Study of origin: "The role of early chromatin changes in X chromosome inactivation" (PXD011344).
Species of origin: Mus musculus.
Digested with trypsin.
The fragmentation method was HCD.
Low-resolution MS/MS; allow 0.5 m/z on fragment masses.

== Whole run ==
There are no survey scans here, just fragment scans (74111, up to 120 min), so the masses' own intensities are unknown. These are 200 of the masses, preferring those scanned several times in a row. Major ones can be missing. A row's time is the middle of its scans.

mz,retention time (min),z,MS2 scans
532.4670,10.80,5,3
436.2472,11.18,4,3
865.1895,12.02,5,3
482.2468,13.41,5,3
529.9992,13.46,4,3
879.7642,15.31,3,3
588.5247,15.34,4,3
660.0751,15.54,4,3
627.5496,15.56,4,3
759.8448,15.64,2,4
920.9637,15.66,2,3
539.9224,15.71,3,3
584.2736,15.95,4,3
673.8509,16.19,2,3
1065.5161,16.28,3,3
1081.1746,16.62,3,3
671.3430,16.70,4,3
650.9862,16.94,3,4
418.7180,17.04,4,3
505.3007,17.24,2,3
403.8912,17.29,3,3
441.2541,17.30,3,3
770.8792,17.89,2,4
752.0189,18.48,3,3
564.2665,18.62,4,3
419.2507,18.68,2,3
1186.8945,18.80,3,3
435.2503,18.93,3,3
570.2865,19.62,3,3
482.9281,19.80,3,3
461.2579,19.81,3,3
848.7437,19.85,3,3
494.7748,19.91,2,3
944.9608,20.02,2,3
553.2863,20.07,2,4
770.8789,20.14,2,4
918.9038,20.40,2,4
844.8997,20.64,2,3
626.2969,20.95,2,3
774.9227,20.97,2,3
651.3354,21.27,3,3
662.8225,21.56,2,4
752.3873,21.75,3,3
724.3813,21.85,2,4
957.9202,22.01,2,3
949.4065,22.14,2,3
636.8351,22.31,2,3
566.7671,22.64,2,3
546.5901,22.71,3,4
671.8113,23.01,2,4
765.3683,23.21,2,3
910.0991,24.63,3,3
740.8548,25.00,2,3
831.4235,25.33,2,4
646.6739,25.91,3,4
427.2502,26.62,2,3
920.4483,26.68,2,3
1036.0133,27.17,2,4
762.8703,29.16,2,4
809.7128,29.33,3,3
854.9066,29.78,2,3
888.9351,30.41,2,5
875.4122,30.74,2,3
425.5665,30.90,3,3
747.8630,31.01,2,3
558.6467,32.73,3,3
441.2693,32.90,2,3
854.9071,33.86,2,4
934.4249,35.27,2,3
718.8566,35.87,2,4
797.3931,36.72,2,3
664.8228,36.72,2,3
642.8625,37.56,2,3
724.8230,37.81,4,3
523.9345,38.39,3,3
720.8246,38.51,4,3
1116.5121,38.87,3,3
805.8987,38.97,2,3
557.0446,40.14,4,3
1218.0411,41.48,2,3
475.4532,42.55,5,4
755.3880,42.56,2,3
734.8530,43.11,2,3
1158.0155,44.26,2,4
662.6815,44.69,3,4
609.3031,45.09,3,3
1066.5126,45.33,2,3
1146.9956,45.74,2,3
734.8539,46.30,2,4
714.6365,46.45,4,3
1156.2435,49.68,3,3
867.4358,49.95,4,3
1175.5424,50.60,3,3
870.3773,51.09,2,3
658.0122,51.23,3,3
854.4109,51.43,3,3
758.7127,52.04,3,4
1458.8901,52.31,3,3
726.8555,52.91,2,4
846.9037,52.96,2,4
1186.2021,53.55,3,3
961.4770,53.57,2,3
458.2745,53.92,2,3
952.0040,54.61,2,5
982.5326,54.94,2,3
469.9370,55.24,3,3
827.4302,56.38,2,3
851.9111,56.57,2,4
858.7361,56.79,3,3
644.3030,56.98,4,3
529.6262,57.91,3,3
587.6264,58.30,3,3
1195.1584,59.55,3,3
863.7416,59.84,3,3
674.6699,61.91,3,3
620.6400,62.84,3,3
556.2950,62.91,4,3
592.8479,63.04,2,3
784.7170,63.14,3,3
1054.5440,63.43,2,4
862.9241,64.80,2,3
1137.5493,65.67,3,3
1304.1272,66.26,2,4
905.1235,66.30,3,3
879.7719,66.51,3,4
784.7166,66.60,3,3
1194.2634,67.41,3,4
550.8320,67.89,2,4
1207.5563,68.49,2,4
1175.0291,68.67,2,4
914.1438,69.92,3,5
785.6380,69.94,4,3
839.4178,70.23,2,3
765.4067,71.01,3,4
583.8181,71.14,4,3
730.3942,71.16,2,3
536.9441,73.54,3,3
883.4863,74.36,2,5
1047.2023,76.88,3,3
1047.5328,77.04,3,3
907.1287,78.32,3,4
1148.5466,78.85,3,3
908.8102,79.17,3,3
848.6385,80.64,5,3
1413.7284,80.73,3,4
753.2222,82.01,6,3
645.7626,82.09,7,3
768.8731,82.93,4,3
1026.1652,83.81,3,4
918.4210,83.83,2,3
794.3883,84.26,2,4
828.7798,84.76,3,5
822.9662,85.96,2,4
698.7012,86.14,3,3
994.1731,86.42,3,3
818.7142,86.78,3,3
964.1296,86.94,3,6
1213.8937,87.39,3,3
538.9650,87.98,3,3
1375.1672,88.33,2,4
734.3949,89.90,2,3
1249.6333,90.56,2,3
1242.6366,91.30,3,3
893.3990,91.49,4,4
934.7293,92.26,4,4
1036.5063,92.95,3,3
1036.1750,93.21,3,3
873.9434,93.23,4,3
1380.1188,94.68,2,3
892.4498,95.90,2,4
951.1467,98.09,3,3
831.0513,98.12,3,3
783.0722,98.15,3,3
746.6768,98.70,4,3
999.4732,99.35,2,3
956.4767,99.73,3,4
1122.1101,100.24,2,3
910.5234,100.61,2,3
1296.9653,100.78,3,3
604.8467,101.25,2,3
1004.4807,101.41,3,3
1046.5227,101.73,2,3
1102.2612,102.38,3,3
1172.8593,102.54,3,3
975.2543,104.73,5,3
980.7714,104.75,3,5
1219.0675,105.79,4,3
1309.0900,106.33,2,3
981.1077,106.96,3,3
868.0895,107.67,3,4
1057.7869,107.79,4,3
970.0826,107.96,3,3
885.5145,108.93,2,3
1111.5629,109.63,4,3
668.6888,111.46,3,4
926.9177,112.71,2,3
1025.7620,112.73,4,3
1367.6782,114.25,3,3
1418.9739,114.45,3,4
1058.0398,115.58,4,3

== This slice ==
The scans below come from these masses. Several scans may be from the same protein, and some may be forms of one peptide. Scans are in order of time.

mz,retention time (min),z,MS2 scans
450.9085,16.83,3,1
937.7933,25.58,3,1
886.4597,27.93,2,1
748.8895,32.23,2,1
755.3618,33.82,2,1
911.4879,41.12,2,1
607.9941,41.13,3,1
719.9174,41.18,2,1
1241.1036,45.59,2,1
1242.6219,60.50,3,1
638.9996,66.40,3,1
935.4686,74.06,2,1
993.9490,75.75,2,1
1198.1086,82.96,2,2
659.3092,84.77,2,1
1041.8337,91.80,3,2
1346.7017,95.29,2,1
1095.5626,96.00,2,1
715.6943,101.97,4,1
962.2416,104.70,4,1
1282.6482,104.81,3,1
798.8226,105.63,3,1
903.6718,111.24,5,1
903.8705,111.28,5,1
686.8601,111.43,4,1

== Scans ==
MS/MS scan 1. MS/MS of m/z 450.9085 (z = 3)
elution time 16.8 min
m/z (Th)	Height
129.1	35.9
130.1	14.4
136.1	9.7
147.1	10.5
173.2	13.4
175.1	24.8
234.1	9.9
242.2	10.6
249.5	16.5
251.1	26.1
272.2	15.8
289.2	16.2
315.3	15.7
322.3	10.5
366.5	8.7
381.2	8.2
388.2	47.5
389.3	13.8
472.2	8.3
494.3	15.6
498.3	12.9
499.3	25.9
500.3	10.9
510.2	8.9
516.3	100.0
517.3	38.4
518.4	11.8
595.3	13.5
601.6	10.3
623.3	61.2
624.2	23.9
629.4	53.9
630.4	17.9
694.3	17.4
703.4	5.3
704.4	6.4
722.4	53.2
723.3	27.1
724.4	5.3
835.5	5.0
Candidate: IHAGDEVIQVNR (99%)
Protein: Connector enhancer of kinase suppressor of ras 3 (Cnksr3, Q8BMA3)
Peak annotations:
- y1, 175.1
- y2, 289.2
- y3, 388.2
- y4, 516.3
- y5, 629.4
- y5^2, 315.3
- b2, 251.1
- b3, 322.3
- b5, 494.3
- b6, 623.3
- b7, 722.4
- b8, 835.5
- y4-H2O, 498.3
- b7-H2O, 704.4
- y3+i, 389.3
- y4+i, 517.3
- b6+i, 624.2
- y5+i, 630.4
- b7+i, 723.3

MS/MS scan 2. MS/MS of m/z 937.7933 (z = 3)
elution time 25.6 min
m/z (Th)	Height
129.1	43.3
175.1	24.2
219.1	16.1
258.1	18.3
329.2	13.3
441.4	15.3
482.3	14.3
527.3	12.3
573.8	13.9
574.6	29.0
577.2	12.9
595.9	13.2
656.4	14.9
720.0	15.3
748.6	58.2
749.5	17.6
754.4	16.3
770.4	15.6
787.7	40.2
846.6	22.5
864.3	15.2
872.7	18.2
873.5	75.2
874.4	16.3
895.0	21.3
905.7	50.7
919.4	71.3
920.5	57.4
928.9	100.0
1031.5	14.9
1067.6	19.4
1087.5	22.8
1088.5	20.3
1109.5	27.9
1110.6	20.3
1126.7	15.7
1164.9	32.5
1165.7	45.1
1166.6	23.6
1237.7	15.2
Candidate: KGPAQPGSADAEKPFYVNVEFHHER via the M+1 peak (90%)
Protein: Breakpoint cluster region protein (Bcr, Q6PAJ1)
Peak annotations:
- y1, 175.1
- y3, 441.4
- y8, 1067.6
- y12^2, 787.7
- y20^2, 1164.9
- y24^3, 895.0
- b5, 482.3
- b12, 1109.5
- b13, 1237.7
- b17^2, 872.7
- b12+i, 1110.6

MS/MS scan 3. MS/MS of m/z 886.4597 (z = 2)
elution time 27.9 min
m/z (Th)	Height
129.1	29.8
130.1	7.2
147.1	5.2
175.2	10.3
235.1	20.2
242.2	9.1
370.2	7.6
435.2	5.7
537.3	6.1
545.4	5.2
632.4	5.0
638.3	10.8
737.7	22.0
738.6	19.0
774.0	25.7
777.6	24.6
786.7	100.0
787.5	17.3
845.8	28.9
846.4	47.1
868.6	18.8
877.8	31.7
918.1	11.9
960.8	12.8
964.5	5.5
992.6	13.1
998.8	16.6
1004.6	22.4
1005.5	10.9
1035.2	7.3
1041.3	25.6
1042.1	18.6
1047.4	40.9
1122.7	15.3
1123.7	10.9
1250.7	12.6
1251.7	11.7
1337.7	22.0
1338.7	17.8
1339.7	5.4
Candidate: LSPHSQGTNIVTSFQR (99%)
Protein: Protein NYNRIN (Nynrin, Q5DTZ0)
Peak annotations:
- y1, 175.2
- y4, 537.3
- y5, 638.3
- y8, 964.5
- y10, 1122.7
- y11, 1250.7
- y12, 1337.7
- y14^2, 786.7
- b4, 435.2
- y14-H2O^2, 777.6
- b6-H2O, 632.4
- y6 or y13^2, 737.7
- parent-H2O^2, 877.8
- y10+i, 1123.7
- y11+i, 1251.7
- y12+i, 1338.7

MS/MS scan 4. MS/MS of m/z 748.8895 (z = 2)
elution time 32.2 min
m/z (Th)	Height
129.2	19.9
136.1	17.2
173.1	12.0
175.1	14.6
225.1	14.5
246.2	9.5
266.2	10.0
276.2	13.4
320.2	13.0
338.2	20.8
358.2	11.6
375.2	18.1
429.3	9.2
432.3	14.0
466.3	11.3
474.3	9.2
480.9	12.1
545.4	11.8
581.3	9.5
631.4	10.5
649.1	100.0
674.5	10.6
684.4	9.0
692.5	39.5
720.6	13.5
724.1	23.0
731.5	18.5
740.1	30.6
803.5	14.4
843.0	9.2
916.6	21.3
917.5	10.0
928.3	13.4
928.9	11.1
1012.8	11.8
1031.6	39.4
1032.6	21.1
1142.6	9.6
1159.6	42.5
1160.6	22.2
Candidate: ISHQDLEELGVTR (99%)
Protein: Connector enhancer of kinase suppressor of ras 3 (Cnksr3, Q8BMA3)
Peak annotations:
- y1, 175.1
- y2, 276.2
- y3, 375.2
- y4, 432.3
- y5, 545.4
- y6, 674.5
- y7, 803.5
- y8, 916.6
- y9, 1031.6
- y10, 1159.6
- y11^2, 649.1
- y12^2, 692.5
- b3, 338.2
- b4, 466.3
- b5, 581.3
- y3-NH3, 358.2
- y10-NH3, 1142.6
- b3-H2O, 320.2
- a2, 173.1
- parent-H2O^2, 740.1
- y8+i, 917.5
- y9+i, 1032.6
- y10+i, 1160.6

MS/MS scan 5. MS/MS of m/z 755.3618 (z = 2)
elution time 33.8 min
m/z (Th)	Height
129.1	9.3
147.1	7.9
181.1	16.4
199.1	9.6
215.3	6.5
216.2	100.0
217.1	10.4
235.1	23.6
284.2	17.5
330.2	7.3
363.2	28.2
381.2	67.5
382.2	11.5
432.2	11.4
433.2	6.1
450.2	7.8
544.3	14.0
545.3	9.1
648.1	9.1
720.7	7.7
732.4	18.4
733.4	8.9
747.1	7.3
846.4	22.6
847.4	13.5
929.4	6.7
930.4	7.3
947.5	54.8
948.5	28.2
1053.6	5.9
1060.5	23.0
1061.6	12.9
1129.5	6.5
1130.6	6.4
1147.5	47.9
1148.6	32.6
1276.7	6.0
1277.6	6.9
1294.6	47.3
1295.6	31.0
Candidate: SQFSLTNGMYPHK (99%)
Protein: Large ribosomal subunit protein eL6 (Rpl6, P47911)
Peak annotations:
- y1, 147.1
- y2, 284.2
- y3, 381.2
- y4, 544.3
- y6, 732.4
- y7, 846.4
- y8, 947.5
- y9, 1060.5
- y10, 1147.5
- y11, 1294.6
- y11^2, 648.1
- b2, 216.2
- b3, 363.2
- b4, 450.2
- y1-H2O, 129.1
- y8-H2O, 929.4
- y8-NH3, 930.4
- y11-H2O, 1276.7
- y11-NH3, 1277.6
- b2-NH3, 199.1
- b4-H2O, 432.2
- y3+i, 382.2
- y6+i, 733.4
- y7+i, 847.4
- y9+i, 1061.6
- y10+i, 1148.6
- y11+i, 1295.6

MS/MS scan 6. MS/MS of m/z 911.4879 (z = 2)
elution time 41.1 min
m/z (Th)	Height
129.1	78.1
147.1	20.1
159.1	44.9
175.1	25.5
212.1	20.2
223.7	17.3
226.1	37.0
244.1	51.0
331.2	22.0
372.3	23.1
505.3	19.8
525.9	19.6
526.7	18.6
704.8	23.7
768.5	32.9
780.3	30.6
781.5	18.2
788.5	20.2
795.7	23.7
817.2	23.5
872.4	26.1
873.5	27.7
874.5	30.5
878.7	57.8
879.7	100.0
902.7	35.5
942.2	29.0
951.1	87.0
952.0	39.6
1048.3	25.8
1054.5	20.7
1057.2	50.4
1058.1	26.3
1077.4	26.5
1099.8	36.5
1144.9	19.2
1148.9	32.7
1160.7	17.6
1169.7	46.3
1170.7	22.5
Candidate: MTIQDSLQHPWIKPK (90%)
Protein: Death-associated protein kinase 1 (Dapk1, Q80YE7)
Peak annotations:
- y1, 147.1
- y2, 244.1
- y3, 372.3
- y6, 768.5
- y13^2, 795.7
- b9, 1054.5
- y1-H2O, 129.1
- y2-H2O, 226.1
- parent-H2O^2, 902.7
- imm(W), 159.1

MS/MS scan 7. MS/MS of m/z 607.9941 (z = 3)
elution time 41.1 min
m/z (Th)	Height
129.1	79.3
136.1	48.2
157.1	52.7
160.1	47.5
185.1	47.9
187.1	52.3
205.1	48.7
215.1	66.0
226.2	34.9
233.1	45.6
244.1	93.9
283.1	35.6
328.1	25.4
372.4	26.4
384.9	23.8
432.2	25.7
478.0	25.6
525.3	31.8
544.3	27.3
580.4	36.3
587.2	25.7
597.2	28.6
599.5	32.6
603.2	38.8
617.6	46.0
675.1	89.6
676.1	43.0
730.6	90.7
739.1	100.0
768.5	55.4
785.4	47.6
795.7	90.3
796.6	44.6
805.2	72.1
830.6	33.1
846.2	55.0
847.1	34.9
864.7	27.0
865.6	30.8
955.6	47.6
Same neutral mass as scan 6, in a different charge state and at about the same time. Recurring here: scan 6's y2, y3, y6 and y13^2.
Candidate: MTIQDSLQHPWIKPK (99%)
Protein: Death-associated protein kinase 1 (Dapk1, Q80YE7)
Peak annotations:
- y2, 244.1
- y3, 372.4
- y6, 768.5
- y6^2, 384.9
- y10^2, 617.6
- y11^2, 675.1
- y12^2, 739.1
- y13^2, 795.7
- y14^2, 846.2
- b2, 233.1
- y1-H2O, 129.1
- y2-H2O, 226.2
- b3-H2O, 328.1
- a2, 205.1

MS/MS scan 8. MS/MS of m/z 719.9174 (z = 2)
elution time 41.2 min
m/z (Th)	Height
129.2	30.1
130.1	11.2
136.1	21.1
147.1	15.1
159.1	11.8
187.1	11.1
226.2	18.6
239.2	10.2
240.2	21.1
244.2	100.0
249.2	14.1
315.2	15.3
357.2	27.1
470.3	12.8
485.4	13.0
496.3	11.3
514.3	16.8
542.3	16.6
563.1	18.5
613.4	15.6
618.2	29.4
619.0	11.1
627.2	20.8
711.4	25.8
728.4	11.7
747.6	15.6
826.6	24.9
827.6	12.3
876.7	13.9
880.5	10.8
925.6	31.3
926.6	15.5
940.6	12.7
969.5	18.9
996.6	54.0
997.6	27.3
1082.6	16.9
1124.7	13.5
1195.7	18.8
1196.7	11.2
Candidate: ADQKAVDLQILPK (99%)
Protein: Large ribosomal subunit protein eL6 (Rpl6, P47911)
Peak annotations:
- y1, 147.1
- y2, 244.2
- y3, 357.2
- y4, 470.3
- y7, 826.6
- y8, 925.6
- y9, 996.6
- y10, 1124.7
- y10^2, 563.1
- y11^2, 627.2
- b2, 187.1
- b3, 315.2
- b5, 514.3
- b6, 613.4
- b7, 728.4
- b9, 969.5
- b9^2, 485.4
- b10, 1082.6
- b11, 1195.7
- y1-H2O, 129.2
- y2-H2O, 226.2
- b5-H2O, 496.3
- a2, 159.1
- y7+i, 827.6
- y8+i, 926.6
- y9+i, 997.6
- b11+i, 1196.7

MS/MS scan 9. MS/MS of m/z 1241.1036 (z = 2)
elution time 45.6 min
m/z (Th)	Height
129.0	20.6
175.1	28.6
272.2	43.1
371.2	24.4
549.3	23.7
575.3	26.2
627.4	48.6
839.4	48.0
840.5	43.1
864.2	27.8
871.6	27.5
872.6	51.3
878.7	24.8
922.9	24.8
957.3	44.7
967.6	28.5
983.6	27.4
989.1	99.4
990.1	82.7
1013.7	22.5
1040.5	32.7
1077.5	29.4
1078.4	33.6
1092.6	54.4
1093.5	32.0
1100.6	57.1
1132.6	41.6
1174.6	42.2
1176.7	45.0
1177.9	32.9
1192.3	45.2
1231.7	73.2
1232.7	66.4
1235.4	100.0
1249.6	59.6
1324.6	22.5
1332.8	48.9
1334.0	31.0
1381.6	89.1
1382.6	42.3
Candidate: SGAWFYNSGSNTLQQPDQKVPR via the M+1 peak (90%)
Protein: Regulating synaptic membrane exocytosis protein 2 (Rims2, Q9EQZ7)
Peak annotations:
- y1, 175.1
- y2, 272.2
- y3, 371.2
- y5, 627.4
- y7, 839.4
- y8, 967.6
- b5, 549.3
- y9-H2O, 1077.5
- parent-H2O^2, 1231.7

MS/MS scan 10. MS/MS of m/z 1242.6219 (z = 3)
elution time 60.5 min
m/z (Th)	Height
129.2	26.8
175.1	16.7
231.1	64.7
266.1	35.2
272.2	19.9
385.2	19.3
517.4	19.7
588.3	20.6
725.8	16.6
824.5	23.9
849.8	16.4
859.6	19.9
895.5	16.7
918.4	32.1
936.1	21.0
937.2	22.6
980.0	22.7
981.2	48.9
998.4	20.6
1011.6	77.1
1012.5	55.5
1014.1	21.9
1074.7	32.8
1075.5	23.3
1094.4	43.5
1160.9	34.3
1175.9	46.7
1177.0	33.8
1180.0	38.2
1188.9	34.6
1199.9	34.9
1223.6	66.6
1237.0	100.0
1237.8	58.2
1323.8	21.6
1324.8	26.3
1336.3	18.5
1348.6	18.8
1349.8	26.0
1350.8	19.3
Candidate: KHPIAYTSKPLLPDEDSEGPQSGGDSPYAVAWALK via the M+1 peak (55%); KHPIAYTSKPLLPDEDSEGPQ(deam)SGGDSPYAVAWALK (5%); something unlisted (40%)
A deamidated peptide is hard to tell from a heavier isotope of the unmodified one.
Protein: Protein NYNRIN (Nynrin, Q5DTZ0), if the peptide is right
Peak annotations, taking the likeliest candidate:
- y4, 517.4
- y5, 588.3
- y23^2, 1188.9
- y34^3, 1199.9
- b2, 266.1
- b12, 1349.8
- b18^2, 1011.6
- y1-H2O, 129.2
- b12+i, 1350.8

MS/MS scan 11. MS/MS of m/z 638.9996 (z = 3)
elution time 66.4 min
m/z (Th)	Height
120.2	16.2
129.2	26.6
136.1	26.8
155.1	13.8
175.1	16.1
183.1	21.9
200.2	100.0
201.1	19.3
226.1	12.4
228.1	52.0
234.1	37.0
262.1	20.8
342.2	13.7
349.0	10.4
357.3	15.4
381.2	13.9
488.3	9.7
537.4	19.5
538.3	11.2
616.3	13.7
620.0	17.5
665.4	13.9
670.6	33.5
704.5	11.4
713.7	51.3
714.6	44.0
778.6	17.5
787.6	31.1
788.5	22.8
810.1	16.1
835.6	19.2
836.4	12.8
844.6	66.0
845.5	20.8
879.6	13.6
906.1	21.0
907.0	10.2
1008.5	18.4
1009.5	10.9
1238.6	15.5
Candidate: NLNFSTTEETLKGVFSK (99%)
Protein: Probable RNA-binding protein 19 (Rbm19, Q8R3C6)
Peak annotations:
- y2, 234.1
- y3, 381.2
- y5, 537.4
- y6, 665.4
- y8, 879.6
- y9, 1008.5
- y11, 1238.6
- y11^2, 620.0
- y12^2, 670.6
- y13^2, 713.7
- y14^2, 787.6
- y15^2, 844.6
- b2, 228.1
- b3, 342.2
- y1-H2O, 129.2
- y15-H2O^2, 835.6
- a2, 200.2
- imm(F), 120.2
- y9+i, 1009.5

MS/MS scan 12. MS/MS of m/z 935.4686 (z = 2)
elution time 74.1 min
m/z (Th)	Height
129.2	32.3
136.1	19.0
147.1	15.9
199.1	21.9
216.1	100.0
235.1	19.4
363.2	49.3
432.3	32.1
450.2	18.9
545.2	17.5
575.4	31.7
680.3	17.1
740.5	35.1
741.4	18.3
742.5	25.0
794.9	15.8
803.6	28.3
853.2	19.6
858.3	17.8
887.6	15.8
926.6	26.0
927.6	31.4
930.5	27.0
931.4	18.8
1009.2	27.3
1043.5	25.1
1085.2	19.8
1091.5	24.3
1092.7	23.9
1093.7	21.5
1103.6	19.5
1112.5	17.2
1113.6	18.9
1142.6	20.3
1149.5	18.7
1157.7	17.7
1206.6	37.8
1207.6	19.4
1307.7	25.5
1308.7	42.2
Compared with scan 5, this peptide measures about 360.21 Da heavier. Recurring here: scan 5's b2, b3 and b4. Shifted by that mass: scan 5's y7 to 1206.6 (y10 here), y8 to 1307.7 (y11 here).
Candidate: SQFSLTN(deam)GMYPHKLVF (90%)
Protein: Large ribosomal subunit protein eL6 (Rpl6, P47911)
Peak annotations:
- y6, 740.5
- y9, 1091.5
- y10, 1206.6
- y11, 1307.7
- b2, 216.1
- b3, 363.2
- b4, 450.2
- b14^2, 803.6
- b15^2, 853.2
- b2-NH3, 199.1
- b4-H2O, 432.3
- b5-H2O, 545.2
- b10-H2O, 1112.5
- parent-H2O^2, 926.6
- imm(Y), 136.1
- y6+i, 741.4
- y10+i, 1207.6

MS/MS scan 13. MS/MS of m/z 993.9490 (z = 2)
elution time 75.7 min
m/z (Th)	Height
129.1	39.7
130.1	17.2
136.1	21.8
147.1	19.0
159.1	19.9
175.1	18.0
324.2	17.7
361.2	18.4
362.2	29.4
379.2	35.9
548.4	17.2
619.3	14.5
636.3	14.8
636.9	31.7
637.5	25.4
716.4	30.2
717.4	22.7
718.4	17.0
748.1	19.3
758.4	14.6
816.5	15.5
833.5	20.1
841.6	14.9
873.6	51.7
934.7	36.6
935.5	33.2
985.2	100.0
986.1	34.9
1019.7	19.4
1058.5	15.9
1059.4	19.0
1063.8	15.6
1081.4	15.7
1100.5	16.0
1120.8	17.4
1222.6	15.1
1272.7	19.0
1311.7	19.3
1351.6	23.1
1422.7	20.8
Candidate: QLHWAEYIENYCMGTK via the M+1 peak (65%); QLHWAEYIEN(deam)YCMGTK (20%)
A deamidated peptide is hard to tell from a heavier isotope of the unmodified one.
Protein: Fatty acyl-CoA reductase 1 (Far1, Q922J9)
Peak annotations, taking the likeliest candidate:
- y1, 147.1
- y7, 816.5
- y9, 1058.5
- b3, 379.2
- b5, 636.3
- b13^2, 841.6
- y1-H2O, 129.1
- b3-H2O, 361.2
- b3-NH3, 362.2
- b4-NH3, 548.4
- b5-NH3, 619.3
- imm(Y), 136.1
- imm(W), 159.1

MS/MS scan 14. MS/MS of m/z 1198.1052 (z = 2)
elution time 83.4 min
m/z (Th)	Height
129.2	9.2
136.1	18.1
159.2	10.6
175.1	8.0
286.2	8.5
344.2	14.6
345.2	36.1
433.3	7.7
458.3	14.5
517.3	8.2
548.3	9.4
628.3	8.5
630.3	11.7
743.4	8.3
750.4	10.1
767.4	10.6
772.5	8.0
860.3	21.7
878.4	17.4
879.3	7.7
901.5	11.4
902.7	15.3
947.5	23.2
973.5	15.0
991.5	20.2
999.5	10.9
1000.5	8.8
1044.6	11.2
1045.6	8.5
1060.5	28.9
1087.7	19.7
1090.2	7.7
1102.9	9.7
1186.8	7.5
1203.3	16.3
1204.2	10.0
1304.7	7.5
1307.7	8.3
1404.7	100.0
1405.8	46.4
Candidate: FTIADSDQLPGYSVETNVLPTK (99%)
Protein: Connector enhancer of kinase suppressor of ras 3 (Cnksr3, Q8BMA3)
Peak annotations:
- y3, 345.2
- y4, 458.3
- y7, 772.5
- y8, 901.5
- y10, 1087.7
- y12, 1307.7
- y13, 1404.7
- b4, 433.3
- b5, 548.3
- b7, 750.4
- b8, 878.4
- b9, 991.5
- y1-H2O, 129.2
- b3-H2O, 344.2
- b8-H2O, 860.3
- b9-H2O, 973.5
- a10, 1060.5
- imm(Y), 136.1
- b8+i, 879.3
- y13+i, 1405.8

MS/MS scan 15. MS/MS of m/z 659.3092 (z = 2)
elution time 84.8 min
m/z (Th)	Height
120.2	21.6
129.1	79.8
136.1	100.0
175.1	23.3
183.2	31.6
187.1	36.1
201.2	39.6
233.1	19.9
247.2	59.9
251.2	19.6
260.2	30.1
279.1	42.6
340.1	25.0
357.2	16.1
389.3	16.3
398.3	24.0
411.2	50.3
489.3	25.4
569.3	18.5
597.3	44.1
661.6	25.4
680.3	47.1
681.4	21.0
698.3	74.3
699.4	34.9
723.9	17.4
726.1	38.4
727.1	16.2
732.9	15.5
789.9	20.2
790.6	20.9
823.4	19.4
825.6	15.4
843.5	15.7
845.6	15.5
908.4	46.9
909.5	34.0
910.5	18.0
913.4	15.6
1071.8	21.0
Candidate: DSHAWTPLYDL (99%)
Protein: Death-associated protein kinase 1 (Dapk1, Q80YE7)
Peak annotations:
- y2, 247.2
- b3, 340.1
- b4, 411.2
- b5, 597.3
- b6, 698.3
- b7^2, 398.3
- b8, 908.4
- b6-H2O, 680.3
- a2, 175.1
- a5, 569.3
- imm(Y), 136.1
- b6-H2O+i, 681.4
- b6+i, 699.4
- b8+i, 909.5

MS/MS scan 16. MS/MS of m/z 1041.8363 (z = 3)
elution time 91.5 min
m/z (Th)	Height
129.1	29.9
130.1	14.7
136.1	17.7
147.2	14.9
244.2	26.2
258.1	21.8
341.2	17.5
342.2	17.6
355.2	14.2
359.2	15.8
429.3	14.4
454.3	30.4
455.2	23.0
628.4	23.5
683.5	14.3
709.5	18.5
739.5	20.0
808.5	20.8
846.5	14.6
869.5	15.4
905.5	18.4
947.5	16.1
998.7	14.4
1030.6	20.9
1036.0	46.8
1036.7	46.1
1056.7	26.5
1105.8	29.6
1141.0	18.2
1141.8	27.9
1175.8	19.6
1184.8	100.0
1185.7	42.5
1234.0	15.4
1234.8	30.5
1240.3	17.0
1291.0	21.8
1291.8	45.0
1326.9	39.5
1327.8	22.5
Candidate: QETLANVSAVNYDFEEEFFRNTSTLAK (90%)
Protein: Death-associated protein kinase 1 (Dapk1, Q80YE7)
Peak annotations:
- y1, 147.2
- y18^2, 1105.8
- y23^2, 1326.9
- b2, 258.1
- b3, 359.2
- y20-H2O^2, 1175.8
- b3-H2O, 341.2
- b3-NH3, 342.2
- b4-H2O, 454.3
- b7-NH3, 739.5
- y10 or y20^2, 1184.8
- b12 or y22^2, 1291.0
- parent-H2O^3, 1036.0
- imm(Y), 136.1

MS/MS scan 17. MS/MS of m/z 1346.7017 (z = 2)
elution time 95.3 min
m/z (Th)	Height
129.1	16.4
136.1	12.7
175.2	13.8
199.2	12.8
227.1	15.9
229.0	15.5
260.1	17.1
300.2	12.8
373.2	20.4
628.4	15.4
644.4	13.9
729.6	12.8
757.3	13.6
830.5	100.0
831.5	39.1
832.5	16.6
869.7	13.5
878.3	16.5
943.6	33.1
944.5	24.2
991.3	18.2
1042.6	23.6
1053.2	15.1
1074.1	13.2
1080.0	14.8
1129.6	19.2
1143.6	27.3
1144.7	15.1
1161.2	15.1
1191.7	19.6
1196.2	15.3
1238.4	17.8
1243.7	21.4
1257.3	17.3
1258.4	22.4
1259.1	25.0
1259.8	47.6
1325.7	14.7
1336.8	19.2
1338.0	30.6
Candidate: QMLPSSITMSQGGMVTVIPATVVTSR via the M+1 peak (90%)
Protein: TOX high mobility group box family member 4 (Tox4, Q8BU11)
Peak annotations:
- y1, 175.2
- y8, 830.5
- y9, 943.6
- y10, 1042.6
- y11, 1143.6
- b2, 260.1
- b3, 373.2
- b7, 757.3
- b12-H2O, 1243.7
- b6 or y6-H2O, 644.4
- parent-NH3^2, 1338.0
- y8+i, 831.5
- y9+i, 944.5
- y11+i, 1144.7

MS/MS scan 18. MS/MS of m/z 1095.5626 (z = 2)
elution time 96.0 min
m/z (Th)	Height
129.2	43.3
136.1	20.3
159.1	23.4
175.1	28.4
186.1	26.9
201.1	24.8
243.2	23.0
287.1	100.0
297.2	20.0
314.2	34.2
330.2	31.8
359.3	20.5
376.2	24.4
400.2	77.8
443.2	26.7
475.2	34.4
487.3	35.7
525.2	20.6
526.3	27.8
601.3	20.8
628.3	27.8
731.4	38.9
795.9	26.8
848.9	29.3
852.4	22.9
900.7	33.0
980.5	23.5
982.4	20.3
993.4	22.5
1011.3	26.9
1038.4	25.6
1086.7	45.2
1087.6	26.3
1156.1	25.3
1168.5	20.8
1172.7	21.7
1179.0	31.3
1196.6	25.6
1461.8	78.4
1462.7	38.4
Candidate: (ac)-MLLSGGKPPAQEWFMVQTK (90%)
Protein: Protein NYNRIN (Nynrin, Q5DTZ0)
Peak annotations:
- y3, 376.2
- y4, 475.2
- y9, 1196.6
- y12, 1461.8
- y12^2, 731.4
- y13^2, 795.9
- y15^2, 852.4
- b2, 287.1
- b3, 400.2
- b4, 487.3
- b6, 601.3
- y1-H2O, 129.2
- y3-NH3, 359.3
- b5-H2O, 526.3
- parent-H2O^2, 1086.7
- imm(W), 159.1
- y12+i, 1462.7

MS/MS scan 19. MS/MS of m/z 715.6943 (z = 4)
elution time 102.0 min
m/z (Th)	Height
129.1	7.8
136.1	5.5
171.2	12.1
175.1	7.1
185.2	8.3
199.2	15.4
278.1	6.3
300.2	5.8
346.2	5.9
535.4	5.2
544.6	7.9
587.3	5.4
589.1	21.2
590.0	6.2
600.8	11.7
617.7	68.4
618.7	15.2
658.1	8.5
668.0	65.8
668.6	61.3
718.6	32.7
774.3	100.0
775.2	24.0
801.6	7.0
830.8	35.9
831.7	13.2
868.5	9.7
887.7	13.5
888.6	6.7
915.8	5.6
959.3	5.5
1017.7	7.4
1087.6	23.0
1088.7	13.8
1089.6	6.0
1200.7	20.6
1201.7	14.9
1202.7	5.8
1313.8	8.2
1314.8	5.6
Candidate: VVFLKQLDSGLLLVTGPLVINRVPLR (99%)
Protein: Large ribosomal subunit protein eL6 (Rpl6, P47911)
Peak annotations:
- y1, 175.1
- y10^2, 589.1
- y11^2, 617.7
- y12^2, 668.0
- y14^2, 774.3
- y15^2, 830.8
- y17^2, 915.8
- y18^2, 959.3
- y22^3, 801.6
- b2, 199.2
- b3, 346.2
- b5, 587.3
- b10, 1087.6
- b10^2, 544.6
- b11, 1200.7
- b11^2, 600.8
- b12, 1313.8
- a2, 171.2
- b10+i, 1088.7
- b11+i, 1201.7
- b12+i, 1314.8

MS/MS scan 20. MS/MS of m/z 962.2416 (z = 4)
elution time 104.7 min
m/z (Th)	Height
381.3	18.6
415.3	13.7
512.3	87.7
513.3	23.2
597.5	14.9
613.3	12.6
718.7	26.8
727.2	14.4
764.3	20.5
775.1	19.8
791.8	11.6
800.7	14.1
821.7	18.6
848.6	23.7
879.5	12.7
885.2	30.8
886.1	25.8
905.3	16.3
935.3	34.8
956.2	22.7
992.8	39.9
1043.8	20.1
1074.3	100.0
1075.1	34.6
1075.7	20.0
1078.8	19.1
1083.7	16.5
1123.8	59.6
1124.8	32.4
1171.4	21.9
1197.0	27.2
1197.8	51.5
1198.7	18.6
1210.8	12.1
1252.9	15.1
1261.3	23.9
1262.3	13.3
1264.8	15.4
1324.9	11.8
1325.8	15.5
Candidate: KLNGPNQLMSLQQFVYDVQDQLN(deam)PLASEDDLRR (40%); KLNGPNQLMSLQQFVYDVQDQLNPLASEDDLRR via the M+1 peak (25%); KLN(deam)GPNQLMSLQQFVYDVQDQLNPLASEDDLRR (10%); KLNGPNQLMSLQQFVYDVQDQ(deam)LNPLASEDDLRR (5%); something unlisted (20%)
A deamidated peptide is hard to tell from a heavier isotope of the unmodified one.
Protein: Death-associated protein kinase 1 (Dapk1, Q80YE7)
Peak annotations, taking the likeliest candidate:
- y10, 1171.4
- y13^2, 764.3
- y14^2, 821.7
- y16^2, 935.3
- y17^2, 992.8
- y19^2, 1123.8
- y20^2, 1197.8
- y21^2, 1261.3
- y22^2, 1325.8
- y9 or y18^2, 1074.3

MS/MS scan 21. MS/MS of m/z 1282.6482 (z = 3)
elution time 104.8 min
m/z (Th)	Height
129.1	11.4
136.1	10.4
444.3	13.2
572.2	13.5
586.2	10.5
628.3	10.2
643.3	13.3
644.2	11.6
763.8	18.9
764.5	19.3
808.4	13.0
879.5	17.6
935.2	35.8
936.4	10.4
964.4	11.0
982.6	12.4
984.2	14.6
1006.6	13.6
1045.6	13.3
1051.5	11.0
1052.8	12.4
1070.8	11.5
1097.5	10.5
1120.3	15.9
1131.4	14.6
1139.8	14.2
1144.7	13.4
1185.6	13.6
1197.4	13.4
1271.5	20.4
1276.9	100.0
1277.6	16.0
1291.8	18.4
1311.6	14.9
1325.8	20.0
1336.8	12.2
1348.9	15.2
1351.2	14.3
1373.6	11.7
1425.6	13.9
Candidate: KLNGPNQLMSLQQFVYDVQDQLNPLASEDDLRR via the M+1 peak (25%); KLN(deam)GPNQLMSLQQFVYDVQDQLNPLASEDDLRR (10%); something unlisted (65%)
Protein: Death-associated protein kinase 1 (Dapk1, Q80YE7), if the peptide is right
Peak annotations, taking the likeliest candidate:
- y3, 444.3
- y10^2, 586.2
- y11^2, 643.3
- y16^2, 935.2
- y20^2, 1197.4
- y24^2, 1425.6
- imm(Y), 136.1

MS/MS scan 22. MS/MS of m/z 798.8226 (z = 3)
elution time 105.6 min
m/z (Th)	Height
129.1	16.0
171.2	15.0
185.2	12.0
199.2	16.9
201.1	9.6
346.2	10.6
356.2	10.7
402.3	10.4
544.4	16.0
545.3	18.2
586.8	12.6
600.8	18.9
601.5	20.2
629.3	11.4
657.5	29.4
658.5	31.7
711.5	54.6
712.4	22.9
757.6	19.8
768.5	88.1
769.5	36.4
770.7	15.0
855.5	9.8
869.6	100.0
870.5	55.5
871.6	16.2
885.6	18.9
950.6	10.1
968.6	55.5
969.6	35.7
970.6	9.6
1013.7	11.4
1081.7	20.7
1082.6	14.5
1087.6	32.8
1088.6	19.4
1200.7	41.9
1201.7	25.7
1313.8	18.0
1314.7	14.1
Compared with scan 19, this peptide measures about 465.30 Da lighter. Shared peaks include scan 19's b2, b3, b10, b10^2, b11, b11^2 and b12. Moved by the same mass, divided by the ion's charge: that scan's y10^2 to 356.2 (y6^2 here).
Candidate: VVFLKQLDSGLLLVTGPLVINR (90%)
Protein: Large ribosomal subunit protein eL6 (Rpl6, P47911)
Peak annotations:
- y3, 402.3
- y6, 711.5
- y6^2, 356.2
- y7, 768.5
- y8, 869.6
- y9, 968.6
- y10, 1081.7
- b2, 199.2
- b3, 346.2
- b10, 1087.6
- b10^2, 544.4
- b11, 1200.7
- b11^2, 600.8
- b12, 1313.8
- b12^2, 657.5
- y9-H2O, 950.6
- a2, 171.2
- y6+i, 712.4
- y7+i, 769.5
- y8+i, 870.5
- y9+i, 969.6
- y10+i, 1082.6
- b10+i, 1088.6
- b11+i, 1201.7
- b12+i, 1314.7

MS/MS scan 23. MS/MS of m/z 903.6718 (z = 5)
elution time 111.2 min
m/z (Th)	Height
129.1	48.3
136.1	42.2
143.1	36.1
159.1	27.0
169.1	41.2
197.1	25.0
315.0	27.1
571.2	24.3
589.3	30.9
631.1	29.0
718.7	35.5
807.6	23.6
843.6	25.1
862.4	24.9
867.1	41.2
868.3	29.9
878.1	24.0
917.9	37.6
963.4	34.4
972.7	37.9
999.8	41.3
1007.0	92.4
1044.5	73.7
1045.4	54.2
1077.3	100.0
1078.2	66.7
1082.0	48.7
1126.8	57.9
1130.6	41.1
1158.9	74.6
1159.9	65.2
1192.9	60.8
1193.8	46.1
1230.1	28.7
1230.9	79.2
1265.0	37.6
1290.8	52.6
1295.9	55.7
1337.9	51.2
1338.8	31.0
Candidate: AAATTSQPVLTSQQIETIFFKVPELYEIHKEFYDGLFPR (90%)
Protein: Breakpoint cluster region protein (Bcr, Q6PAJ1)
Peak annotations:
- y5, 589.3
- y17^2, 1077.3
- y18^2, 1126.8
- y20^3, 843.6
- y21^2, 1337.9
- y25^3, 1044.5
- y28^3, 1158.9
- b2, 143.1
- b4, 315.0
- b7, 631.1
- b29^3, 1082.0
- y5-H2O, 571.2
- b3-NH3, 197.1
- b23^2 or y30^3, 1230.1
- imm(Y), 136.1

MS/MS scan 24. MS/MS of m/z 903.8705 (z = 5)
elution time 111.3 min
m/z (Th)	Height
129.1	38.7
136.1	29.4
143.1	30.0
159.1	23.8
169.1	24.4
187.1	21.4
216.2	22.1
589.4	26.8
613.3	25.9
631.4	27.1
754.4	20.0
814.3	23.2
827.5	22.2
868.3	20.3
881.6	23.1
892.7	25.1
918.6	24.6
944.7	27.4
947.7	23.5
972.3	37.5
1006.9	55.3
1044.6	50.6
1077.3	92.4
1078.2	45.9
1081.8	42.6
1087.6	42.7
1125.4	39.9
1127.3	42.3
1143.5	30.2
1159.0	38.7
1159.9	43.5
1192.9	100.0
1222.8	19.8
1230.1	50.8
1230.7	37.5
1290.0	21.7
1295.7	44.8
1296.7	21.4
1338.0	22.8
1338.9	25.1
Candidate: AAATTSQPVLTSQQ(deam)IETIFFKVPELYEIHKEFYDGLFPR (15%); AAATTSQPVLTSQ(deam)QIETIFFKVPELYEIHKEFYDGLFPR (15%); AAATTSQPVLTSQQIETIFFKVPELYEIHKEFYDGLFPR(cit) (5%); AAATTSQPVLTSQQIETIFFKVPELYEIHKEFYDGLFPR via the M+1 peak (5%); something unlisted (60%)
Protein: Breakpoint cluster region protein (Bcr, Q6PAJ1), if the peptide is right
Peak annotations, taking the likeliest candidate:
- y5, 589.4
- y9, 1143.5
- y17^2, 1077.3
- y21^2, 1338.0
- y24^3, 1006.9
- y25^3, 1044.6
- y26^3, 1087.6
- y28^3, 1159.0
- y29^3, 1192.9
- b2, 143.1
- b7, 631.4
- b9, 827.5
- b23^2, 1230.7
- b7-H2O, 613.3
- y32-H2O^3 or y32-NH3^3, 1290.0
- imm(Y), 136.1

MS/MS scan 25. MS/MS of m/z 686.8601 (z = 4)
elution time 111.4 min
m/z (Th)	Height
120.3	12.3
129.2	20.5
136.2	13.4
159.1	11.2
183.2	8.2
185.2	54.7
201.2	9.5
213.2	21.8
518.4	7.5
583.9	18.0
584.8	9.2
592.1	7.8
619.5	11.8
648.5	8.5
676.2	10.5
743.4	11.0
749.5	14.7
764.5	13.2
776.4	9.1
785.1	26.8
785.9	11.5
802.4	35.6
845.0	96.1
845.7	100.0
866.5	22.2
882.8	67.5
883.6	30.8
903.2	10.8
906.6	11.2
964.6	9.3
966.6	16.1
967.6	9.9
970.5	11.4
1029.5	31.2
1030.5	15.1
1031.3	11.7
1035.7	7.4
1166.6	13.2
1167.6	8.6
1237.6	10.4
Candidate: VLEIRPEEPIAFLAHYFENMGLR (99%)
Protein: Tubulin polyglutamylase complex subunit 1 (Tpgs1, Q99MS8)
Peak annotations:
- y7, 866.5
- y8, 1029.5
- y9, 1166.6
- y9^2, 583.9
- y10, 1237.6
- y10^2, 619.5
- y12^2, 749.5
- y13^2, 785.1
- y19^3, 764.5
- y21^3, 845.0
- y22^3, 882.8
- b2, 213.2
- b8, 966.6
- a2, 185.2
- a9, 1035.7
- y11^2 or b17^3, 676.2
- imm(F), 120.3
- imm(Y), 136.2
- b8+i, 967.6
- y8+i, 1030.5
- y9+i, 1167.6

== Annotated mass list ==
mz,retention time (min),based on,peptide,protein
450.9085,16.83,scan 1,IHAGDEVIQVNR,Cnksr3
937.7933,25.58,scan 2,KGPAQPGSADAEKPFYVNVEFHHER via the M+1 peak,Bcr
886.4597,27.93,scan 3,LSPHSQGTNIVTSFQR,Nynrin
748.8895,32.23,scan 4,ISHQDLEELGVTR,Cnksr3
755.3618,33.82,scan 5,SQFSLTNGMYPHK,Rpl6
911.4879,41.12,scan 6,MTIQDSLQHPWIKPK,Dapk1
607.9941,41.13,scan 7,MTIQDSLQHPWIKPK,Dapk1
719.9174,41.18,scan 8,ADQKAVDLQILPK,Rpl6
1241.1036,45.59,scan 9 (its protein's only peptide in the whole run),SGAWFYNSGSNTLQQPDQKVPR via the M+1 peak,Rims2 (rests on one peptide)
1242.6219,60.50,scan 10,KHPIAYTSKPLLPDEDSEGPQSGGDSPYAVAWALK via the M+1 peak (uncertain),"Nynrin, if the peptide is right"
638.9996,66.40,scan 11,NLNFSTTEETLKGVFSK,Rbm19
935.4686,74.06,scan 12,SQFSLTN(deam)GMYPHKLVF,Rpl6
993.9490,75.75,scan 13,QLHWAEYIENYCMGTK via the M+1 peak (uncertain),Far1
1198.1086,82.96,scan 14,FTIADSDQLPGYSVETNVLPTK,Cnksr3
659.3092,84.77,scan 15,DSHAWTPLYDL,Dapk1
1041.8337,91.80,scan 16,QETLANVSAVNYDFEEEFFRNTSTLAK,Dapk1
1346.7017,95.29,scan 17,QMLPSSITMSQGGMVTVIPATVVTSR via the M+1 peak,Tox4
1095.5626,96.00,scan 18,(ac)-MLLSGGKPPAQEWFMVQTK,Nynrin
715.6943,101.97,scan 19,VVFLKQLDSGLLLVTGPLVINRVPLR,Rpl6
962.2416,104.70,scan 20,KLNGPNQLMSLQQFVYDVQDQLN(deam)PLASEDDLRR (uncertain),Dapk1
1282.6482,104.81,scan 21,KLNGPNQLMSLQQFVYDVQDQLNPLASEDDLRR via the M+1 peak (only a guess),"Dapk1, if the peptide is right"
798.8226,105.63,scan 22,VVFLKQLDSGLLLVTGPLVINR,Rpl6
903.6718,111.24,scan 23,AAATTSQPVLTSQQIETIFFKVPELYEIHKEFYDGLFPR,Bcr
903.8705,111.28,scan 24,AAATTSQPVLTSQQ(deam)IETIFFKVPELYEIHKEFYDGLFPR (only a guess),"Bcr, if the peptide is right"
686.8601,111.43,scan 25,VLEIRPEEPIAFLAHYFENMGLR,Tpgs1

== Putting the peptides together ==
- Scans 1, 4 and 14: 3 peptides of Connector enhancer of kinase suppressor of ras 3 (Cnksr3, Q8BMA3). These scans cover residues 43-55, 252-263 and 397-418 of its 555 residues.
- Scans 2 and 23: 2 peptides of Breakpoint cluster region protein (Bcr, Q6PAJ1). These scans cover residues 163-187 and 528-566 of its 1270 residues. Scan 24 may belong here too.
- Scans 3 and 18: 2 peptides of Protein NYNRIN (Nynrin, Q5DTZ0). These scans cover residues 1-19 and 703-718 of its 1840 residues. Scan 10 may belong here too.
- Scans 5, 8, 12, 19 and 22: 5 peptides of Large ribosomal subunit protein eL6 (Rpl6, P47911). These scans cover residues 170-195, 256-268 and 281-296 of its 296 residues.
- Scans 6, 7, 15, 16 and 20: 4 peptides of Death-associated protein kinase 1 (Dapk1, Q80YE7). These scans cover residues 223-249, 264-278, 978-1010 and 1432-1442 of its 1442 residues. Scan 21 may belong here too.